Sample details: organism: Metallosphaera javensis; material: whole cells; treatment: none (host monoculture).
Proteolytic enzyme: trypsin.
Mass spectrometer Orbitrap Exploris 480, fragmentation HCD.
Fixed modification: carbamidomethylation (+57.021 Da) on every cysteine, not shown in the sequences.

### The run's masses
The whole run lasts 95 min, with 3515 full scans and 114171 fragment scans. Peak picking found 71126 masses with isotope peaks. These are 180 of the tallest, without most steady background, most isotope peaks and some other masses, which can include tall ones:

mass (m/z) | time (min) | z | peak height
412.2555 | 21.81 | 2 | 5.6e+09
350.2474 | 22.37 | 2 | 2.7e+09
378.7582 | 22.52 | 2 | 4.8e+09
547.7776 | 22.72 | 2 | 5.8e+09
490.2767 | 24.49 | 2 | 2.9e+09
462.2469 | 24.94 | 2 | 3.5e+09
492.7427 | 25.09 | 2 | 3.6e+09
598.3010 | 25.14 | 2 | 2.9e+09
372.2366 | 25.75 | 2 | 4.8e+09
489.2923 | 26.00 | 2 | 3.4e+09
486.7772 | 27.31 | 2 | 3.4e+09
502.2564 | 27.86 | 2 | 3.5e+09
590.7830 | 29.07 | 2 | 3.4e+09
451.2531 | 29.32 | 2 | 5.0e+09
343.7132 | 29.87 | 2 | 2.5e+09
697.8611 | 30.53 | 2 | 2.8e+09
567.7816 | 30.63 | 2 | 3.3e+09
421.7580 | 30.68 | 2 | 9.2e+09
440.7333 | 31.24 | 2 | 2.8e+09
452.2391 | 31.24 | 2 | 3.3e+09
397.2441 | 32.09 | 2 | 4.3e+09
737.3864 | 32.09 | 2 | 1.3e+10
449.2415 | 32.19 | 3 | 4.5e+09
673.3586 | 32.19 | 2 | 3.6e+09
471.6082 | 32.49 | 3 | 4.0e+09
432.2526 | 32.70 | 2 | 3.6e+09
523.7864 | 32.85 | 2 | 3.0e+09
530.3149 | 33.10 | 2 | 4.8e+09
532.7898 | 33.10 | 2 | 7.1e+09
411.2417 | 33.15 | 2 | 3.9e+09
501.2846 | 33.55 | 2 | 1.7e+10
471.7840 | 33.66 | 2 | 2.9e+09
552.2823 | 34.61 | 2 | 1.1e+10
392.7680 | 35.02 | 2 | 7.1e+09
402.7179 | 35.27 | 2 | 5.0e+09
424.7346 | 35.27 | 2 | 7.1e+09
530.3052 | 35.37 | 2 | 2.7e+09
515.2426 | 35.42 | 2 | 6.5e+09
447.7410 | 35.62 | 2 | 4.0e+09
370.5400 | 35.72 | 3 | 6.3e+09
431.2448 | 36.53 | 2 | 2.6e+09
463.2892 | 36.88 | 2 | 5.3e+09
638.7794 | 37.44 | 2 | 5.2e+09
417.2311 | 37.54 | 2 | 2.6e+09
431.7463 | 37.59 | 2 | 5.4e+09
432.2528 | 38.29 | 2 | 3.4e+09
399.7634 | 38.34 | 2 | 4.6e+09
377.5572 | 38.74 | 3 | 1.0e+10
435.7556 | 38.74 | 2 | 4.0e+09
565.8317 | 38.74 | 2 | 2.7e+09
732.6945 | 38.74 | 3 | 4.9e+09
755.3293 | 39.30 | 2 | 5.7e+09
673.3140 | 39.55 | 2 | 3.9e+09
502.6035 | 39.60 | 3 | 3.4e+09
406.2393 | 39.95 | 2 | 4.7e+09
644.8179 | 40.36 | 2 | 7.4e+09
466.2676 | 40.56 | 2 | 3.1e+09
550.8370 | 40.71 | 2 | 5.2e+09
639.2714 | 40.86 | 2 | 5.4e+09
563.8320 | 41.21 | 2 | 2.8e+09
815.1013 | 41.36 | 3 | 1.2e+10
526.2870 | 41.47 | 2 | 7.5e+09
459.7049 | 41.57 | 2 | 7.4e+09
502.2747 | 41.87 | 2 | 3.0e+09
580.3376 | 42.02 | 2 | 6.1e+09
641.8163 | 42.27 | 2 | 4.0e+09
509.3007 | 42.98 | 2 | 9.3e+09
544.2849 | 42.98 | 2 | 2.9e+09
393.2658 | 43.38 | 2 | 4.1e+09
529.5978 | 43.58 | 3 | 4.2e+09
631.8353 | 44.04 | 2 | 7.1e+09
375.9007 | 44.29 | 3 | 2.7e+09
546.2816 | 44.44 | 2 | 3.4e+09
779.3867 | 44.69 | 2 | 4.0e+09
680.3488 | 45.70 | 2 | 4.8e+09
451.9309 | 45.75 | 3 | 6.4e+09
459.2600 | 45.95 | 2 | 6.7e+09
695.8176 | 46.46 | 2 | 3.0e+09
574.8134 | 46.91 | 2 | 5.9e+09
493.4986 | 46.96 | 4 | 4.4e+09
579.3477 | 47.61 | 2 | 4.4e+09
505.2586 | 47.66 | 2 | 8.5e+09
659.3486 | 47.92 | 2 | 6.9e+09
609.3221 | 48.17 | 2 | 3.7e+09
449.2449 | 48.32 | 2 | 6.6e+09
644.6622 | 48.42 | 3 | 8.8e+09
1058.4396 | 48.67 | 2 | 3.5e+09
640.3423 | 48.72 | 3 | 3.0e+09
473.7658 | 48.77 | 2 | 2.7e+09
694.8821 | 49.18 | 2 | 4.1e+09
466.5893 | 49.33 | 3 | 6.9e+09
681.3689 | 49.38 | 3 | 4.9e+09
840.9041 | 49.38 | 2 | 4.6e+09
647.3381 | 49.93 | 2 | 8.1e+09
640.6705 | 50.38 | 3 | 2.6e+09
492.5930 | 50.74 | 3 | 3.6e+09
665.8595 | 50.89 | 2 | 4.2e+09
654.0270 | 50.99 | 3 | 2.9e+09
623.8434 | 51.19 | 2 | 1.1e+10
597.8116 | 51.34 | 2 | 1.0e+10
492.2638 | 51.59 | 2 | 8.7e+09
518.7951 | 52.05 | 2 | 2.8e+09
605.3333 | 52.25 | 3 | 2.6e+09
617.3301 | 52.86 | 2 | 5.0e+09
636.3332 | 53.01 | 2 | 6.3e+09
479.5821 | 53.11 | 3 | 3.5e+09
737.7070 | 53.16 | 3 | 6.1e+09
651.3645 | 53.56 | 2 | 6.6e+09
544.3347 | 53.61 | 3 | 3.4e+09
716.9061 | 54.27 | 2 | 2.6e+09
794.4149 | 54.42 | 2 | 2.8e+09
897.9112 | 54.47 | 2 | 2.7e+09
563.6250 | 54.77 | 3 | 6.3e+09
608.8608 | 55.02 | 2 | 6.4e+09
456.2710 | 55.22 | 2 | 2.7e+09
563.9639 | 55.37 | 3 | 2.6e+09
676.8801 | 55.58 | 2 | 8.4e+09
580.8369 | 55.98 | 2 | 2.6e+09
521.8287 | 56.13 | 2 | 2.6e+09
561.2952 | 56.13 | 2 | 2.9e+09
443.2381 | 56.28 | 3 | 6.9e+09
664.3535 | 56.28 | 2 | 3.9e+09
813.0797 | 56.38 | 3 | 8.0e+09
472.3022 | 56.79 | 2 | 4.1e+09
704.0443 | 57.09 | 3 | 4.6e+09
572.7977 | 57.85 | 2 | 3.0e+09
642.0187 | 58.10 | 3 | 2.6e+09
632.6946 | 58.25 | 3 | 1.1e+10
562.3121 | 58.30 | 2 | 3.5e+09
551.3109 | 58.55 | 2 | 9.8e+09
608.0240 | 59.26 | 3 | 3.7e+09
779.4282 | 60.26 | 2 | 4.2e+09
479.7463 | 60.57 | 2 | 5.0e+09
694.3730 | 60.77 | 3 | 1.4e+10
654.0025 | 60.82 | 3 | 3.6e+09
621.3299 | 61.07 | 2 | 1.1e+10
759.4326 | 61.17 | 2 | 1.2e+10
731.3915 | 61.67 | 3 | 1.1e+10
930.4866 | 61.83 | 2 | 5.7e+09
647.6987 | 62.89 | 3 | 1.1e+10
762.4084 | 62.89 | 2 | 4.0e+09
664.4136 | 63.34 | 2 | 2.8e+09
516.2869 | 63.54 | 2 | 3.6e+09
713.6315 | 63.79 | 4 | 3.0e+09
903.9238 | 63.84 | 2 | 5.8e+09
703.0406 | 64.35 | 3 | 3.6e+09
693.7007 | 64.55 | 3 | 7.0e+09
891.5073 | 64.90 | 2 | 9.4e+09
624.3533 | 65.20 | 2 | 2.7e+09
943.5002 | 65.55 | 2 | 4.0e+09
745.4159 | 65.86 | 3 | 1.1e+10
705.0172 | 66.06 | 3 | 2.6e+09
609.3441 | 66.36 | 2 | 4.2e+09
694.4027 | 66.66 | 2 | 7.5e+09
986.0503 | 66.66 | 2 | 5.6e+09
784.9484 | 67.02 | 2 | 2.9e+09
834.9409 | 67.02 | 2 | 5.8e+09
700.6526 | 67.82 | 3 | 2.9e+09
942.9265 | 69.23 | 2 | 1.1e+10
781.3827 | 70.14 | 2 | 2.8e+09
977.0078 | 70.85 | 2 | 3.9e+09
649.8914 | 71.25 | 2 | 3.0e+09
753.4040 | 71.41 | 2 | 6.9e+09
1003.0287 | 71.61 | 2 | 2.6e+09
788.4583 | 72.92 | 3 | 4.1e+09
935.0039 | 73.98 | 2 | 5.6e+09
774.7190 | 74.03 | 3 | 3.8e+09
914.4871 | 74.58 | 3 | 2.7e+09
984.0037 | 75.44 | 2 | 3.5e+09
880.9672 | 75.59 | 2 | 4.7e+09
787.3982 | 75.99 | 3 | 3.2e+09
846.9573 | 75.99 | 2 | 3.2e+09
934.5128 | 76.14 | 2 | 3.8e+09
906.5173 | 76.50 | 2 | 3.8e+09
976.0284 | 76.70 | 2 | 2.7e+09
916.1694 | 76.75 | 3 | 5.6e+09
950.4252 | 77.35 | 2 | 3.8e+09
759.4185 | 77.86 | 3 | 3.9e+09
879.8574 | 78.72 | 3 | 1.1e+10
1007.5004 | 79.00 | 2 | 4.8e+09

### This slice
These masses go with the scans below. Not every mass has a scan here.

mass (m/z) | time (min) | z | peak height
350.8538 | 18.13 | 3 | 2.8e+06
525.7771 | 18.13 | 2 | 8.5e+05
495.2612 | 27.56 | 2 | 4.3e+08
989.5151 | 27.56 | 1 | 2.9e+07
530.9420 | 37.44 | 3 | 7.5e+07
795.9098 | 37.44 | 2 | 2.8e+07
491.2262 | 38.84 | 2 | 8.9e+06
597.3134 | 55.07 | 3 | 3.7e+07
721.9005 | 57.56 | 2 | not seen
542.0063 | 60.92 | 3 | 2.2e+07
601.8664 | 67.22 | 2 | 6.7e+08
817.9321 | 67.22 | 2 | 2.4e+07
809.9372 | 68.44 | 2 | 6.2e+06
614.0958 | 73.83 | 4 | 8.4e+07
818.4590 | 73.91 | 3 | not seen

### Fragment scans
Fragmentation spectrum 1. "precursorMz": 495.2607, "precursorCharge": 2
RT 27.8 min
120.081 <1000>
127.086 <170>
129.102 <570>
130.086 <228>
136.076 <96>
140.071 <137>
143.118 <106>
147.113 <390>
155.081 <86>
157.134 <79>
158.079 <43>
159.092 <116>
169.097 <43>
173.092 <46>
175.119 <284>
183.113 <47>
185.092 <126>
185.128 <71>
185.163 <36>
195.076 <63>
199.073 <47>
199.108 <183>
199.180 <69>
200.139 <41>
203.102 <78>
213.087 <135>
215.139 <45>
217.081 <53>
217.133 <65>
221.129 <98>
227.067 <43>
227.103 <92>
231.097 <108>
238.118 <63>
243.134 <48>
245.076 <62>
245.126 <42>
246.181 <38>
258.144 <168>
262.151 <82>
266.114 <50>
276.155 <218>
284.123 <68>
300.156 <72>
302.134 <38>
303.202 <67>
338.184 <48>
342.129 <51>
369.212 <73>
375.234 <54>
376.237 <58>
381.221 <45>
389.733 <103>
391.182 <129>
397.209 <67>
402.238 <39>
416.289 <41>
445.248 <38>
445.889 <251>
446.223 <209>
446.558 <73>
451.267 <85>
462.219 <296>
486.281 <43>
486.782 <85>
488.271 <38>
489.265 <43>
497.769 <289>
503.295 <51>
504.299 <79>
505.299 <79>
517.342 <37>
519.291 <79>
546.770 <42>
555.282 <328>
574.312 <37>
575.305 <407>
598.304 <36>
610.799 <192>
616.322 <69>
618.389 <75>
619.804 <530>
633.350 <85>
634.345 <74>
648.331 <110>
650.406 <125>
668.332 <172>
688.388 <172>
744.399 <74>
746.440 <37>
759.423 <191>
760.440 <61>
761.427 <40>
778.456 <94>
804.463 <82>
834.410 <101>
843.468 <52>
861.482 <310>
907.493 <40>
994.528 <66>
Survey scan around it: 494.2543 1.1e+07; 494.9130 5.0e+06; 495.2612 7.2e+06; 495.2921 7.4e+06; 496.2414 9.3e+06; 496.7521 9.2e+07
Marked peaks: 147.113: y1 | 276.155: y2 | 391.182: y3 | 462.219: y4 | 575.305: y5 | 688.388: y6 | 759.423: y7 | 231.097: b2 | 302.134: b3 | 129.102: y1-H2O | 130.086: y1-NH3 | 258.144: y2-H2O | 213.087: b2-H2O | 284.123: b3-H2O | 397.209: b4-H2O | 203.102: a2 | 300.156: internal-LAD
Possible identities:
1) ETALLADEK, probability 0.99
Likely co-fragmented peptide: KGWTTLGVK (2+), giving 246.181: y2 | 303.202: y3 | 416.289: y4 | 744.399: b7 | 804.463: y7 | 843.468: b8 | 861.482: y8

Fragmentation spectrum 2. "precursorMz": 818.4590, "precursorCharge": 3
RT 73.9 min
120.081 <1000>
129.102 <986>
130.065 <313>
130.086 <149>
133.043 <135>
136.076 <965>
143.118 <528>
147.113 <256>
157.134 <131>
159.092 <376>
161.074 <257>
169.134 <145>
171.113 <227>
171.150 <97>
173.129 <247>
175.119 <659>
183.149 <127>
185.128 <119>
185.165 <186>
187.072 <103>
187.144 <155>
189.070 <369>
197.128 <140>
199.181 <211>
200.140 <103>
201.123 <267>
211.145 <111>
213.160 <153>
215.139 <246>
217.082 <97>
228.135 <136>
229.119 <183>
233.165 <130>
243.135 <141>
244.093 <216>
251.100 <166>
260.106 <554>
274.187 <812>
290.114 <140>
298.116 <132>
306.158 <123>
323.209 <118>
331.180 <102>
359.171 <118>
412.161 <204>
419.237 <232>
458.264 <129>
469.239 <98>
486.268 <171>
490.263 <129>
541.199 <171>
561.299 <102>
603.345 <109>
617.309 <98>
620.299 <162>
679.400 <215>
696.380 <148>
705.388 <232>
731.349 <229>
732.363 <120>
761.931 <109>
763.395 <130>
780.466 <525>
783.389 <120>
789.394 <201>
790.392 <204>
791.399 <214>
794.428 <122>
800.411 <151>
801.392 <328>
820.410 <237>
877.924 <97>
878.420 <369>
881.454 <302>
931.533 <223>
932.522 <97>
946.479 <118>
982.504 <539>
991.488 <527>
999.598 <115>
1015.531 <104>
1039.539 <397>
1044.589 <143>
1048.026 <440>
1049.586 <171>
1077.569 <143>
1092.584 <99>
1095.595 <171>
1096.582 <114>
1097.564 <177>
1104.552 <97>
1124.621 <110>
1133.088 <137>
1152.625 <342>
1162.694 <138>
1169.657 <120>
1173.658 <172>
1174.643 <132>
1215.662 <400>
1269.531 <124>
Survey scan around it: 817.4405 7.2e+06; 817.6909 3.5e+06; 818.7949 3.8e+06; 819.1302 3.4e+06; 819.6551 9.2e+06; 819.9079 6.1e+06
Marked peaks: 147.113: y1 | 490.263: y5 | 603.345: y6 | 931.533: y9 | 1044.589: y10 | 1173.658: y11 | 1092.584: y20(2+) | 1039.539: b9 | 1152.625: b10 | 705.388: b12(2+) | 761.931: b13(2+) | 129.102: y1-H2O | 130.086: y1-NH3 | 800.411: y8-H2O | 274.187: b5-H2O(2+) | 696.380: b12-H2O(2+)
Possible identities:
1) IRVPVTDEELKEILSQIAGQSK, probability 0.90

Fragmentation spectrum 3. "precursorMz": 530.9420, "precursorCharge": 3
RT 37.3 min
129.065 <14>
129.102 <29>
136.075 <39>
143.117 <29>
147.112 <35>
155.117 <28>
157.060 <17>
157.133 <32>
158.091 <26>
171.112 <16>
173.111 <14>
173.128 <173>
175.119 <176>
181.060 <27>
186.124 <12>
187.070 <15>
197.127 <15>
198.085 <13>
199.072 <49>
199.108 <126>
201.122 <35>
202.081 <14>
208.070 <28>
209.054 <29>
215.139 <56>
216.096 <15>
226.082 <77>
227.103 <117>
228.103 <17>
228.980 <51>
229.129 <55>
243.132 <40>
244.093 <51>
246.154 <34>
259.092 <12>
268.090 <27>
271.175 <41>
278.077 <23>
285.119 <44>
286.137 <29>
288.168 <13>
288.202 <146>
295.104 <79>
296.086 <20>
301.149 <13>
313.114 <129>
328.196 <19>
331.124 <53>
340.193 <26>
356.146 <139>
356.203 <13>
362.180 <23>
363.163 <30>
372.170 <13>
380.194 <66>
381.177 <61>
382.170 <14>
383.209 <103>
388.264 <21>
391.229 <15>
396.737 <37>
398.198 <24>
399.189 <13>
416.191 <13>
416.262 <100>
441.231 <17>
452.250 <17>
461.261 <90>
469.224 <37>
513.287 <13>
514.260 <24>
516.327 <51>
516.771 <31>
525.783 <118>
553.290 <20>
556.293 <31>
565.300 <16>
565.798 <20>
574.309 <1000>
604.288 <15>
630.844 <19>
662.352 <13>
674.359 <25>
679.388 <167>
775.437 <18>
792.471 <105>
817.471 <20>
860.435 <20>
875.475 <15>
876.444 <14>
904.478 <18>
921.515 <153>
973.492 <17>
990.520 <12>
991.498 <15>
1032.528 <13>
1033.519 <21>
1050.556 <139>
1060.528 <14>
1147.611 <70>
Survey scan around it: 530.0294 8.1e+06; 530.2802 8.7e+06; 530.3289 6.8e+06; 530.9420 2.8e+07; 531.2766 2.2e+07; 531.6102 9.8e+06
Marked peaks: none made
Possible identities: no confident match

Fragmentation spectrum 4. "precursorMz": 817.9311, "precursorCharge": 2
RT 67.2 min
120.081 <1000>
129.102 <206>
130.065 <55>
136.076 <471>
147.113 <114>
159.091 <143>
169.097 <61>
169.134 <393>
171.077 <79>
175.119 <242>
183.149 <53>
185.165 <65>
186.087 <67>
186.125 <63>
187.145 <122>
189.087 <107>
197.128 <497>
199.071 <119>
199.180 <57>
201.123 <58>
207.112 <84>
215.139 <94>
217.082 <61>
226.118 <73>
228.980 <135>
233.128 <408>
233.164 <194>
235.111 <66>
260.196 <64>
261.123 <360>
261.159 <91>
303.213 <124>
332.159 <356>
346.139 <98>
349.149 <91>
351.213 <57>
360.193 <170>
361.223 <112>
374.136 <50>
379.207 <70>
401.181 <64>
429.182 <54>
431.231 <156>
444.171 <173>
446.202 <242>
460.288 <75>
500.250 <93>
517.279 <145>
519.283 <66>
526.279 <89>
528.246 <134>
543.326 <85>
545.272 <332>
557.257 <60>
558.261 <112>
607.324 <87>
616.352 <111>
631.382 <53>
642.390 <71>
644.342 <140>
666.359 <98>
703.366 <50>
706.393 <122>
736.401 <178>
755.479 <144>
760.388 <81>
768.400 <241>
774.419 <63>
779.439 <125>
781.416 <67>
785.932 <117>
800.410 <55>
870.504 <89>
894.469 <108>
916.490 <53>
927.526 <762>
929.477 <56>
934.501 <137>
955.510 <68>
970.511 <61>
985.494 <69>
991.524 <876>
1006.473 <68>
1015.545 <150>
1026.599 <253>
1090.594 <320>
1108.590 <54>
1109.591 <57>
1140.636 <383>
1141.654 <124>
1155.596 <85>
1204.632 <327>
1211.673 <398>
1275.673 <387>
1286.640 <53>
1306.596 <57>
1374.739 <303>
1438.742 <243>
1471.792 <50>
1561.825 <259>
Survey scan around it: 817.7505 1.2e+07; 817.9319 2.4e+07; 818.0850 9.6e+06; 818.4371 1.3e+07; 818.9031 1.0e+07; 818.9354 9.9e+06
Marked peaks: 175.119: y1 | 361.223: y3 | 460.288: y4 | 607.324: y5 | 706.393: y6 | 934.501: y8 | 991.524: y9 | 1090.594: y10 | 1204.632: y11 | 1275.673: y12 | 1438.742: y13 | 768.400: y14(2+) | 197.128: b2 | 360.193: b3 | 431.231: b4 | 545.272: b5 | 644.342: b6 | 929.477: b9 | 543.326: y5-CH4SO | 642.390: y6-CH4SO | 755.479: y7-CH4SO | 870.504: y8-CH4SO | 916.490: y8-H2O | 927.526: y9-CH4SO | 1026.599: y10-CH4SO | 1140.636: y11-CH4SO | 1211.673: y12-CH4SO | 1374.739: y13-CH4SO | 1471.792: y14-CH4SO | 736.401: y14-CH4SO(2+) | 528.246: b5-NH3 | 169.134: a2 | 517.279: a5 | 785.932: precursor-CH4SO(2+) | 332.159: internal-PYA | 349.149: internal-YAN | 446.202: internal-PYAN | 136.076: Imm-Y
Possible identities:
1) VPYANVGDLVM(+15.99)VSVR, probability 0.99

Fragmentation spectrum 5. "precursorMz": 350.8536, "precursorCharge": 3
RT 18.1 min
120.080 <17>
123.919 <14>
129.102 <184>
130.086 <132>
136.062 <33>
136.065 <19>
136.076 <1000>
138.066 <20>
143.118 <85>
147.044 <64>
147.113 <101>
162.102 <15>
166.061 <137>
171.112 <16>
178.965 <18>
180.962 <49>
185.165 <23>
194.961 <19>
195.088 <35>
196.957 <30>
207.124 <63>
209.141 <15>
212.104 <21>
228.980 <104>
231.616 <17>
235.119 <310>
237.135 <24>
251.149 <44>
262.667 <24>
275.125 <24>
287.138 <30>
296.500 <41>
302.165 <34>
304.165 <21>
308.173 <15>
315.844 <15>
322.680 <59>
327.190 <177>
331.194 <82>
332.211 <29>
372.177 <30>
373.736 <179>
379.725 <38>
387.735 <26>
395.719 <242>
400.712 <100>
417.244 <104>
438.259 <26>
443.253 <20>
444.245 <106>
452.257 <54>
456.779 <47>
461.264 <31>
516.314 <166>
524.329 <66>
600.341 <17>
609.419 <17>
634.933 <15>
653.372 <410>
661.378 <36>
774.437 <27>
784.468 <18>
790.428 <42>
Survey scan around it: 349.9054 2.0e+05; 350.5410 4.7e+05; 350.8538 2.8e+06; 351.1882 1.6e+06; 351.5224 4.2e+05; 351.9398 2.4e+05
Marked peaks: 304.165: y2 | 417.244: y3 | 516.314: y4 | 653.372: y5 | 327.190: y5(2+) | 790.428: y6 | 395.719: y6(2+) | 444.245: y7(2+) | 296.500: y7(3+) | 287.138: y2-NH3 | 207.124: internal-PH-CO | 209.141: internal-HV-CO | 235.119: internal-PH | 237.135: internal-HV | 275.125: internal-HH | 372.177: internal-PHH | 136.076: Imm-Y
Possible identities:
1) YPHHVIRE, probability 0.98

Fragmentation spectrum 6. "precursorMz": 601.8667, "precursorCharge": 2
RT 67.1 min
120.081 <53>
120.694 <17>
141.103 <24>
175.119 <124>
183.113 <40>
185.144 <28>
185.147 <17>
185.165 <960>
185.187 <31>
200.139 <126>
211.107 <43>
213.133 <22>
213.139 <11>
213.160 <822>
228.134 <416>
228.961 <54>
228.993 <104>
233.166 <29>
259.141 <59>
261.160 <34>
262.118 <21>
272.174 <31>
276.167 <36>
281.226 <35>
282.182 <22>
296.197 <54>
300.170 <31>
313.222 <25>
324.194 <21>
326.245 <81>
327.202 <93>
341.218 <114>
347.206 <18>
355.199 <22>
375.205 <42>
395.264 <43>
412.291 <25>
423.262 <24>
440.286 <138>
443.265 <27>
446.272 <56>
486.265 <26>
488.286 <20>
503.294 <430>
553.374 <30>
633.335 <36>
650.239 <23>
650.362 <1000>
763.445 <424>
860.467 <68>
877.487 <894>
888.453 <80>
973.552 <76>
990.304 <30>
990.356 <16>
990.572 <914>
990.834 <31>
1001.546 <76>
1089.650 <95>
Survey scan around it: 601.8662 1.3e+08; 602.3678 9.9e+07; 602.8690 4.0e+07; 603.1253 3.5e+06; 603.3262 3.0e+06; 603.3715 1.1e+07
Marked peaks: 175.119: y1 | 276.167: y2 | 446.272: y4 | 503.294: y5 | 650.362: y6 | 763.445: y7 | 877.487: y8 | 990.572: y9 | 1089.650: y10 | 213.160: b2 | 326.245: b3 | 440.286: b4 | 553.374: b5 | 259.141: y2-NH3 | 486.265: y5-NH3 | 633.335: y6-NH3 | 860.467: y8-NH3 | 973.552: y9-NH3 | 423.262: b4-NH3 | 185.165: a2 | 412.291: a4 | 200.139: internal-IN-CO | 228.134: internal-IN | 233.166: internal-IF-CO | 261.160: internal-IF | 262.118: internal-FGG | 327.202: internal-VIN | 341.218: internal-INI | 375.205: internal-NIF | 488.286: internal-INIF | 120.081: Imm-F
Possible identities:
1) IVINIFGGITR, probability 0.99

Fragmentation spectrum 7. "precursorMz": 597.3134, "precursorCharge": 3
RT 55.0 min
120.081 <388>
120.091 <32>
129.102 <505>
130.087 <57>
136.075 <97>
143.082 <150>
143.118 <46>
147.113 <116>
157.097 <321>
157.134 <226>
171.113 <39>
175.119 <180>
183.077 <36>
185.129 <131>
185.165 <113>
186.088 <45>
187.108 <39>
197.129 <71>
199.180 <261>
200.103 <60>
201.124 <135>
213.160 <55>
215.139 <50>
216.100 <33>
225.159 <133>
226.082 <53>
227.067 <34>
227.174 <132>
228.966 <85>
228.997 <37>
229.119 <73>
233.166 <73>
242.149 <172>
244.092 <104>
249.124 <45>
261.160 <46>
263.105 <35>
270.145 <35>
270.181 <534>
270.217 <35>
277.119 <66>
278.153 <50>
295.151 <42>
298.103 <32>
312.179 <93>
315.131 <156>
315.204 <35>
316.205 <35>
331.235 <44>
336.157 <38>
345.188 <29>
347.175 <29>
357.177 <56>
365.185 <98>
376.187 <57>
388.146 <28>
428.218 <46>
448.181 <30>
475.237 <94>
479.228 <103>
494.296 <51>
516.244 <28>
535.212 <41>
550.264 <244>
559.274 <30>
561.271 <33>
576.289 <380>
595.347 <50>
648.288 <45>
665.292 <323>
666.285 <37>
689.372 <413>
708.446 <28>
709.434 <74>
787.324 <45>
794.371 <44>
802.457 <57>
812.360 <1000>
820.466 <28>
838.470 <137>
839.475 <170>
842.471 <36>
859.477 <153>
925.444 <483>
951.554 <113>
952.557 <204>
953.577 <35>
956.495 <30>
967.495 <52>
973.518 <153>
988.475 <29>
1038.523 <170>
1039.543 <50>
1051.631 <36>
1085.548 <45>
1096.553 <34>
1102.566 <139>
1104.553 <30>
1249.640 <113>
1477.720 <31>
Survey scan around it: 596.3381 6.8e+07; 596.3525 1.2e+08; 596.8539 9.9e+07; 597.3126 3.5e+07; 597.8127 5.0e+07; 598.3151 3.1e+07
Marked peaks: 175.119: y1 | 312.179: y2 | 475.237: y3 | 576.289: y4 | 689.372: y5 | 345.188: y5(2+) | 802.457: y6 | 859.477: y7 | 973.518: y8 | 1102.566: y9 | 1249.640: y10 | 1477.720: y12 | 185.129: b2 | 428.218: b4 | 988.475: b9 | 295.151: y2-NH3 | 956.495: y8-NH3 | 1085.548: y9-NH3 | 157.134: a2 | 315.131: internal-AQD | 357.177: internal-QDL | 376.187: internal-DLF | 448.181: internal-FENG | 120.081: Imm-F | 136.075: Imm-Y
Possible identities:
1) IAQDLFENGLITYHR, probability 0.99

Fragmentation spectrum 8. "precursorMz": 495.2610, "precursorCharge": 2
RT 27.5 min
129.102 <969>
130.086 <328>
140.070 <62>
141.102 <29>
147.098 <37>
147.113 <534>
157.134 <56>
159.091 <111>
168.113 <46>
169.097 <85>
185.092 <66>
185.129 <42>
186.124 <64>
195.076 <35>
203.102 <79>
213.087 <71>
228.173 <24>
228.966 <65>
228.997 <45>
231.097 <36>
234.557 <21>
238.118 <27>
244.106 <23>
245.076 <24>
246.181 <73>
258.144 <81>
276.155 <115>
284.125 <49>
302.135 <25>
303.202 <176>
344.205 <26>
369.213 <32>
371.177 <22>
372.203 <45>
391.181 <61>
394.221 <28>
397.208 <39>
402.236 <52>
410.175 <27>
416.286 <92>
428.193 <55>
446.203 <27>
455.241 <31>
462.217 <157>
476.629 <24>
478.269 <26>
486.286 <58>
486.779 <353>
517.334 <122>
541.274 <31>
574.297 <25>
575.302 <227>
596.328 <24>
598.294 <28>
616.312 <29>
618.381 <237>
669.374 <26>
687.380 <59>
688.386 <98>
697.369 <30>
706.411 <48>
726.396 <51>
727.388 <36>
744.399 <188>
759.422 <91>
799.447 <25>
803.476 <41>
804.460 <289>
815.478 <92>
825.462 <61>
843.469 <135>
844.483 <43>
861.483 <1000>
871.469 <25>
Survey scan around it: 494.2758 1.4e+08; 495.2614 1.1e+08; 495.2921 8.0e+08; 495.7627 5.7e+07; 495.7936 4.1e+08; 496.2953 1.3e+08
Same precursor as scan 1 and at about the same time. The peaks in common include scan 1's b3, y1, y2, y3, y4, y5, y6 and y7.
Marked peaks: 147.113: y1 | 276.155: y2 | 391.181: y3 | 462.217: y4 | 575.302: y5 | 688.386: y6 | 759.422: y7 | 231.097: b2 | 302.135: b3 | 129.102: y1-H2O | 130.086: y1-NH3 | 258.144: y2-H2O | 213.087: b2-H2O | 284.125: b3-H2O | 397.208: b4-H2O | 203.102: a2
Possible identities:
1) ETALLADEK, probability 0.99
Likely co-fragmented peptide: KGWTTLGVK (2+), giving 186.124: b2 | 246.181: y2 | 303.202: y3 | 372.203: b3 | 416.286: y4 | 517.334: y5 | 574.297: b5 | 618.381: y6 | 687.380: b6 | 744.399: b7 | 804.460: y7 | 843.469: b8 | 861.483: y8

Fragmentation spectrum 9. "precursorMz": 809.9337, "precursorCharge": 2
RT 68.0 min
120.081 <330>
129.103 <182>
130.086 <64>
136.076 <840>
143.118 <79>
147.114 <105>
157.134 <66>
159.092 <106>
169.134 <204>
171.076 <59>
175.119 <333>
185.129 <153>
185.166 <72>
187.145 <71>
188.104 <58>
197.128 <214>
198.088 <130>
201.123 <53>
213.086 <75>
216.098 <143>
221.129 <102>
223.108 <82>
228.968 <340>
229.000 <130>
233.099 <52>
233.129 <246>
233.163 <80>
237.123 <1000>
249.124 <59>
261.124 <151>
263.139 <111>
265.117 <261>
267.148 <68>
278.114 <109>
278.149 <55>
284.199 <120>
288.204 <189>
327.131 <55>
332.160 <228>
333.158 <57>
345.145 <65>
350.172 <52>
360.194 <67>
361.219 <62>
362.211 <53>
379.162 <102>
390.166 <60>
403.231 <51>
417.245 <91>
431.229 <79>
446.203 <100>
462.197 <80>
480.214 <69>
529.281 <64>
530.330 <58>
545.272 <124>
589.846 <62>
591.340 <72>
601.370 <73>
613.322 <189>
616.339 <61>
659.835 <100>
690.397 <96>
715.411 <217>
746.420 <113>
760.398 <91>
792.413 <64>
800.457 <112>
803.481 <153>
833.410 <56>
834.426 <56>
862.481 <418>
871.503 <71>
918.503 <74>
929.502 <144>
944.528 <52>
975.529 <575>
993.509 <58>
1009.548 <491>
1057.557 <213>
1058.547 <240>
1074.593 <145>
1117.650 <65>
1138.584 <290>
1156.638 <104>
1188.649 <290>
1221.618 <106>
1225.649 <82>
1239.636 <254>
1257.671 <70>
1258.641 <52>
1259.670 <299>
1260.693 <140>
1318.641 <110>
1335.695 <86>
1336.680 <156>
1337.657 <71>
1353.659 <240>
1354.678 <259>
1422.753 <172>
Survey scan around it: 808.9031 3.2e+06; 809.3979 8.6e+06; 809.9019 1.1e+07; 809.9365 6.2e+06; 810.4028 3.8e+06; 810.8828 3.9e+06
Compared with scan 4, this peptide measures about 15.99 Da lighter. Shared peaks include scan 4's b2, b3, b4, b5, y1 and y3. Shifted by that mass: that scan's y5 to 591.340, y6 to 690.397, y8 to 918.503, y9 to 975.529, y10 to 1074.593.
Marked peaks: 175.119: y1 | 361.219: y3 | 591.340: y5 | 690.397: y6 | 803.481: y7 | 918.503: y8 | 975.529: y9 | 1074.593: y10 | 1188.649: y11 | 1259.670: y12 | 1422.753: y13 | 760.398: y14(2+) | 197.128: b2 | 360.194: b3 | 431.229: b4 | 545.272: b5 | 1258.641: b12 | 1057.557: y10-NH3 | 529.281: y10-NH3(2+) | 169.134: a2 | 403.231: a4 | 332.160: internal-PYA | 446.203: internal-PYAN | 136.076: Imm-Y
Possible identities:
1) VPYANVGDLVMVSVR, probability 0.99
Likely co-fragmented peptide: TYNTEFFNALELR (2+), giving 265.117: b2 | 288.204: y2 | 379.162: b3 | 417.245: y3 | 530.330: y4 | 601.370: y5 | 715.411: y6 | 862.481: y7 | 1009.548: y8 | 1138.584: y9 | 1239.636: y10

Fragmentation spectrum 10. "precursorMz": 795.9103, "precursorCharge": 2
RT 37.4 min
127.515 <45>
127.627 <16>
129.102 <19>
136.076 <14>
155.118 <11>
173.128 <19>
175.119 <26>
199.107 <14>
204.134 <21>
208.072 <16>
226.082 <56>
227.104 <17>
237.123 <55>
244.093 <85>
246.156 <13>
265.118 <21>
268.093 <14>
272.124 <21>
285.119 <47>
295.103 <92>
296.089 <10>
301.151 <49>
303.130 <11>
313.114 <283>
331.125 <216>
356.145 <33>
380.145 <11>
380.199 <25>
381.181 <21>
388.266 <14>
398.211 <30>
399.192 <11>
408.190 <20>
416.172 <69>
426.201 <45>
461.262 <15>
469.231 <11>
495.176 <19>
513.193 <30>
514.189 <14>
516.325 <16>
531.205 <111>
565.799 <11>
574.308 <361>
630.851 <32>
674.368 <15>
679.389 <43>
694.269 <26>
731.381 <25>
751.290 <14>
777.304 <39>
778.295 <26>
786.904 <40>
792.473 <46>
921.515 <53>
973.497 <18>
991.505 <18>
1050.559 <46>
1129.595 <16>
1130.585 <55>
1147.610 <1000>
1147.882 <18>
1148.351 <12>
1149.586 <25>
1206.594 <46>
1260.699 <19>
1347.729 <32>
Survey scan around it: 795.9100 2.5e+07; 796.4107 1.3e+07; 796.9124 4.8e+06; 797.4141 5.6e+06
Marked peaks: none made
Possible identities: unassigned

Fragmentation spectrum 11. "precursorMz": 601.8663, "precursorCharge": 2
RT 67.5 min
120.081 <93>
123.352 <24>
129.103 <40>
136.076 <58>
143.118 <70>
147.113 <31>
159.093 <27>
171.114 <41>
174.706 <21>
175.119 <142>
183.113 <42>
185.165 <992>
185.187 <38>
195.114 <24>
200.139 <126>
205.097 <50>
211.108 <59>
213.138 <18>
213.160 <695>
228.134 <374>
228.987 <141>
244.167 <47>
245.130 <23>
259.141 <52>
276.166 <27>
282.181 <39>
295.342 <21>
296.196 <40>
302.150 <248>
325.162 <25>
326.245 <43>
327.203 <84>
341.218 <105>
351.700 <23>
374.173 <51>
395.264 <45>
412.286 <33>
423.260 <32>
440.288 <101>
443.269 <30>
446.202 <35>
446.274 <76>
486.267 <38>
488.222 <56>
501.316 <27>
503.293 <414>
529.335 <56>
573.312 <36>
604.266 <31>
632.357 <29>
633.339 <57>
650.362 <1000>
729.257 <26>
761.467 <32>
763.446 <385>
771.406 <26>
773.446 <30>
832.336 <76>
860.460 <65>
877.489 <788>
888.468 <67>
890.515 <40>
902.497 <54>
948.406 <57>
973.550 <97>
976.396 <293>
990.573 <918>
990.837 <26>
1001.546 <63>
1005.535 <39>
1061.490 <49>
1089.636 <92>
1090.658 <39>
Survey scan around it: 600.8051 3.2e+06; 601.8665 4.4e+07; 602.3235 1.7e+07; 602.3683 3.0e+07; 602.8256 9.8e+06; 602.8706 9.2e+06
The same precursor as scan 6 and at about the same time. Recurring here: scan 6's y2, y4, y5, y6, y7, y8, y9 and y10.
Marked peaks: 175.119: y1 | 276.166: y2 | 446.274: y4 | 503.293: y5 | 650.362: y6 | 763.446: y7 | 877.489: y8 | 990.573: y9 | 1089.636: y10 | 213.160: b2 | 326.245: b3 | 440.288: b4 | 259.141: y2-NH3 | 486.267: y5-NH3 | 632.357: y6-H2O | 633.339: y6-NH3 | 860.460: y8-NH3 | 973.550: y9-NH3 | 423.260: b4-NH3 | 185.165: a2 | 143.118: internal-GI-CO | 171.114: internal-GI | 200.139: internal-IN-CO | 205.097: internal-FG | 228.134: internal-IN | 327.203: internal-VIN | 341.218: internal-INI | 120.081: Imm-F
Possible identities:
1) IVINIFGGITR, probability 0.99

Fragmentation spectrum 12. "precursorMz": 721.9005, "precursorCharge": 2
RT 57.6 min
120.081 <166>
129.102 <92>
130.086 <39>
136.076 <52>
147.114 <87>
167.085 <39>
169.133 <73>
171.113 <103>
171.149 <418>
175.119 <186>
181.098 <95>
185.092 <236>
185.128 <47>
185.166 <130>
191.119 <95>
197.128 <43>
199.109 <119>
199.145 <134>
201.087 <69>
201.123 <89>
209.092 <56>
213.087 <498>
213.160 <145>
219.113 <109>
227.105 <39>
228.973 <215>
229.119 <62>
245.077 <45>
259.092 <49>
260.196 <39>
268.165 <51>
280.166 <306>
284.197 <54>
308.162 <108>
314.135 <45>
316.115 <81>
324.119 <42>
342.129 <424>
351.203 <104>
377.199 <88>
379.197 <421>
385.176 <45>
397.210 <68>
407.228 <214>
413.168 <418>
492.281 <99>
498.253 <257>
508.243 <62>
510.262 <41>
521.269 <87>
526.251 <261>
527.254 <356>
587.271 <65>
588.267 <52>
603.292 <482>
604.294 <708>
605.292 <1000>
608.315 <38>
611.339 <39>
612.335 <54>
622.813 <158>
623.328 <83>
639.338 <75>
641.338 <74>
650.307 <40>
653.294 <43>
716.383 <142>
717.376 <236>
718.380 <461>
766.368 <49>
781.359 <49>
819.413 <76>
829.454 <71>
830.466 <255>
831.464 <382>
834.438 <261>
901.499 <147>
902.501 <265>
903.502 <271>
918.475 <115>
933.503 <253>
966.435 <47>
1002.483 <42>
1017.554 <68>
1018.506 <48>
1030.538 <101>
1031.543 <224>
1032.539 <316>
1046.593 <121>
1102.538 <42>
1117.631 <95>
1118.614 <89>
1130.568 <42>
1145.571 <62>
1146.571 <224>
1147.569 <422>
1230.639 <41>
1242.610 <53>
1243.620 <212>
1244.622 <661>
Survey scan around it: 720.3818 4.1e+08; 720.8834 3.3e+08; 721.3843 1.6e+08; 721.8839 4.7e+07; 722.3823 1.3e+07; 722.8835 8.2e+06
Marked peaks: 147.114: y1 | 407.228: y3 | 521.269: y4 | 650.307: y5 | 834.438: y7 | 933.503: y8 | 1046.593: y9 | 1117.631: y10 | 227.105: b2 | 397.210: b4 | 129.102: y1-H2O | 130.086: y1-NH3 | 209.092: b2-H2O | 308.162: b3-H2O | 379.197: b4-H2O | 492.281: b5-H2O | 199.109: a2 | 136.076: Imm-Y
Possible identities:
1) EPVALVLAENPYK, probability 0.90

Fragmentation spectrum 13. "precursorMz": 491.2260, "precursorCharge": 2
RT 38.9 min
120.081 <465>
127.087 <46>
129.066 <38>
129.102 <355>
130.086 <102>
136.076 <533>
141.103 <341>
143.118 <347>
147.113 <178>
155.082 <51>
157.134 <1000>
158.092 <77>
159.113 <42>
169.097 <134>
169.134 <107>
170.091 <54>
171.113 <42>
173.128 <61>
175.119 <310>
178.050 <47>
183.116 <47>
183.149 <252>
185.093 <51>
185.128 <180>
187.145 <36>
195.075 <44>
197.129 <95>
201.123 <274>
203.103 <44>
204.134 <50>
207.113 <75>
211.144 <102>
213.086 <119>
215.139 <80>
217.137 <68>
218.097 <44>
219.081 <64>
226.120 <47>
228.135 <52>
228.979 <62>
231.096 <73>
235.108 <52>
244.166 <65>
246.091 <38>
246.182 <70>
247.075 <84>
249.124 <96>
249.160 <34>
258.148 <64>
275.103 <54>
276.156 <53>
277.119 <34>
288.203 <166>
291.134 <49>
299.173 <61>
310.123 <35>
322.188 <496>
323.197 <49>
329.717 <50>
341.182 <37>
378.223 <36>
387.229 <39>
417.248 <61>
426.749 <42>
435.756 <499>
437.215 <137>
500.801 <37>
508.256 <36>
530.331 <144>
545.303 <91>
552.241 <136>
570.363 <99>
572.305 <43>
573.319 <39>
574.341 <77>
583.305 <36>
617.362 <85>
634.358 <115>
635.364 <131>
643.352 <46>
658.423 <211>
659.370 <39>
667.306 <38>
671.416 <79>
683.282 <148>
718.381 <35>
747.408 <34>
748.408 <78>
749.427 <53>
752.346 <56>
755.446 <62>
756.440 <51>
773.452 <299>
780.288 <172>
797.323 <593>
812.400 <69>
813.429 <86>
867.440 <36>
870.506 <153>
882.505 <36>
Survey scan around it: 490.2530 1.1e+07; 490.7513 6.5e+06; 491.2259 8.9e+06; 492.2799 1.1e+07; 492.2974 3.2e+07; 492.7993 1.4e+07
Marked peaks: 175.119: y1 | 322.188: y2 | 437.215: y3 | 552.241: y4 | 683.282: y5 | 797.323: y6 | 185.128: b2 | 299.173: b3 | 158.092: y1-NH3 | 157.134: a2 | 120.081: Imm-F
Possible identities:
1) AINMDDFR, probability 0.99

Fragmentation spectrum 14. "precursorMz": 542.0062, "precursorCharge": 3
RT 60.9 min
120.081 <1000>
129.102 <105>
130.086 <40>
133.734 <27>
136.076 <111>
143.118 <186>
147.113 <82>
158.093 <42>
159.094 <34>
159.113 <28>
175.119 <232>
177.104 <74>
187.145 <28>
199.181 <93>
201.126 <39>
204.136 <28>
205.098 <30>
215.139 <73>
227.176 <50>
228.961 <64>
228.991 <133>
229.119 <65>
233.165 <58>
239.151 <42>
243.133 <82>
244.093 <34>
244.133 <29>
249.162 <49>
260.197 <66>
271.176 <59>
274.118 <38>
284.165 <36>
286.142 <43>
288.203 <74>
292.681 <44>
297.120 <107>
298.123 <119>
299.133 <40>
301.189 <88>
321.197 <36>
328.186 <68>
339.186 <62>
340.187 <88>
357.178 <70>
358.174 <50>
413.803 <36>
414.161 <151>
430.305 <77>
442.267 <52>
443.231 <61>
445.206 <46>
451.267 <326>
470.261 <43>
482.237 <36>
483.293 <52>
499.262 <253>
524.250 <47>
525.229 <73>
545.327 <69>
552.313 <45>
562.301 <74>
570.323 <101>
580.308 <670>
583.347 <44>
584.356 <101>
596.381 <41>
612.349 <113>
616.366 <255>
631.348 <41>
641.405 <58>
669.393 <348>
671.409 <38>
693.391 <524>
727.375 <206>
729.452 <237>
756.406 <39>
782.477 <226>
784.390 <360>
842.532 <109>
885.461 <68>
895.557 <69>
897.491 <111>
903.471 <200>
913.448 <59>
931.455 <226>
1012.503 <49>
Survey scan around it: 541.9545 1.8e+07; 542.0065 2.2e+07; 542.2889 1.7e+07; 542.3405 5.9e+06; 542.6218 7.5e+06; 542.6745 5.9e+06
Marked peaks: 147.113: y1 | 260.197: y2 | 187.145: y3(2+) | 430.305: y4 | 545.327: y5 | 616.366: y6 | 729.452: y7 | 842.532: y8 | 669.393: b7 | 782.477: b8 | 895.557: b9 | 129.102: y1-H2O | 130.086: y1-NH3 | 451.267: b5-H2O | 159.113: a2 | 244.093: internal-ADG | 286.142: internal-DGL | 357.178: internal-LADG
Possible identities:
1) SVKPGSIILLADGLIK, probability 0.99

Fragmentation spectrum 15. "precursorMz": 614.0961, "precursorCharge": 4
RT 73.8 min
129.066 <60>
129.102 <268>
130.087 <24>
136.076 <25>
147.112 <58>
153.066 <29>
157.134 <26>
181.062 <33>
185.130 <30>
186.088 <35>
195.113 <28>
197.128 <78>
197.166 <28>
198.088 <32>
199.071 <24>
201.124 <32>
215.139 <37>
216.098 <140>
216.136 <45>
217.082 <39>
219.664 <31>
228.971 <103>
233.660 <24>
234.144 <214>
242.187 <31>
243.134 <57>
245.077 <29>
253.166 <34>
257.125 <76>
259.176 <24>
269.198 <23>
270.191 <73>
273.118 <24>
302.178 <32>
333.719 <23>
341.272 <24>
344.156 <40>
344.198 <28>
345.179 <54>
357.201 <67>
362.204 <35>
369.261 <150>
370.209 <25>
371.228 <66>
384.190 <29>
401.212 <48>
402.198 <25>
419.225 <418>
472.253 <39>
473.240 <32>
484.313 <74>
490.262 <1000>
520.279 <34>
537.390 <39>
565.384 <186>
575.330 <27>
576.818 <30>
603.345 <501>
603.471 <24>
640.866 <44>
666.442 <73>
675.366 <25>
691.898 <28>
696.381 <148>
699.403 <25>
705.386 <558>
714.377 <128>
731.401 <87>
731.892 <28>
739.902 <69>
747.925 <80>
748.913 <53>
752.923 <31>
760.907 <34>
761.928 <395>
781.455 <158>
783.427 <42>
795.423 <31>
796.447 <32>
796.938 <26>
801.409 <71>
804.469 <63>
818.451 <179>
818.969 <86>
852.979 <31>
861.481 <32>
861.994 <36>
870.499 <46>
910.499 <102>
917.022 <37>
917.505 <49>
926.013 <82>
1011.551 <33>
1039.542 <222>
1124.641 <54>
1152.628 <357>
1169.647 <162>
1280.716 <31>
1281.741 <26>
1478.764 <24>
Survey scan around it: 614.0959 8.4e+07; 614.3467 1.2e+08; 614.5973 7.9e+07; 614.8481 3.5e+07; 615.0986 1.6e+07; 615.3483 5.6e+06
The same neutral mass as scan 2, in a different charge state and at about the same time. Recurring here: that scan's b9, b10, b12(2+), b13(2+), y1, y5 and y6.
Marked peaks: 147.112: y1 | 234.144: y2 | 362.204: y3 | 419.225: y4 | 490.262: y5 | 603.345: y6 | 302.178: y6(2+) | 731.401: y7 | 270.191: b2 | 369.261: b3 | 233.660: b4(2+) | 565.384: b5 | 333.719: b6(2+) | 781.455: b7 | 910.499: b8 | 1039.542: b9 | 520.279: b9(2+) | 1152.628: b10 | 576.818: b10(2+) | 1280.716: b11 | 640.866: b11(2+) | 705.386: b12(2+) | 761.928: b13(2+) | 861.994: b15(2+) | 926.013: b16(2+) | 129.102: y1-H2O | 130.087: y1-NH3 | 216.136: y2-H2O | 344.198: y3-H2O | 345.179: y3-NH3 | 401.212: y4-H2O | 402.198: y4-NH3 | 472.253: y5-H2O | 473.240: y5-NH3 | 714.377: y7-NH3 | 357.201: y7-H2O(2+) | 801.409: y8-NH3 | 699.403: y13-NH3(2+) | 253.166: b2-NH3 | 696.381: b12-H2O(2+) | 752.923: b13-H2O(2+) | 852.979: b15-H2O(2+) | 917.022: b16-H2O(2+) | 917.505: b16-NH3(2+) | 341.272: a3 | 537.390: a5 | 1011.551: a9 | 129.066: internal-AG | 157.134: internal-IA-CO | 185.130: internal-IA | 186.088: internal-GQ | 197.128: internal-VP | 198.088: internal-SQ-H2O | 199.071: internal-TD-H2O | 201.124: internal-VT | 215.139: internal-EL-CO | 216.098: internal-SQ | 217.082: internal-TD | 242.187: internal-LK | 243.134: internal-EL | 245.077: internal-DE | 257.125: internal-AGQ | 273.118: internal-GQS | 344.156: internal-AGQS | 370.209: internal-QIAG | 371.228: internal-ELK | 484.313: internal-LKEI
Possible identities:
1) IRVPVTDEELKEILSQIAGQSK, probability 0.99

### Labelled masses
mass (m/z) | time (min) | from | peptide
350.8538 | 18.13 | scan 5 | YPHHVIRE
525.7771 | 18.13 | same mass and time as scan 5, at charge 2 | YPHHVIRE
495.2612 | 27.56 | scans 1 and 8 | ETALLADEK
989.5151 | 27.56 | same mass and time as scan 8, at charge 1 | ETALLADEK
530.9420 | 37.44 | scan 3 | unknown
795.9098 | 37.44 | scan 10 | unknown
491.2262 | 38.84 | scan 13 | AINMDDFR
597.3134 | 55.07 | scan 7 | IAQDLFENGLITYHR
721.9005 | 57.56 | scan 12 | EPVALVLAENPYK
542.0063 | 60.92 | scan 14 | SVKPGSIILLADGLIK
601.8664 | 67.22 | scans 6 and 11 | IVINIFGGITR
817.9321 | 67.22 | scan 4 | VPYANVGDLVM(+15.99)VSVR
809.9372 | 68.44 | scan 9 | VPYANVGDLVMVSVR
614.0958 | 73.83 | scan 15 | IRVPVTDEELKEILSQIAGQSK
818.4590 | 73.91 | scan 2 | IRVPVTDEELKEILSQIAGQSK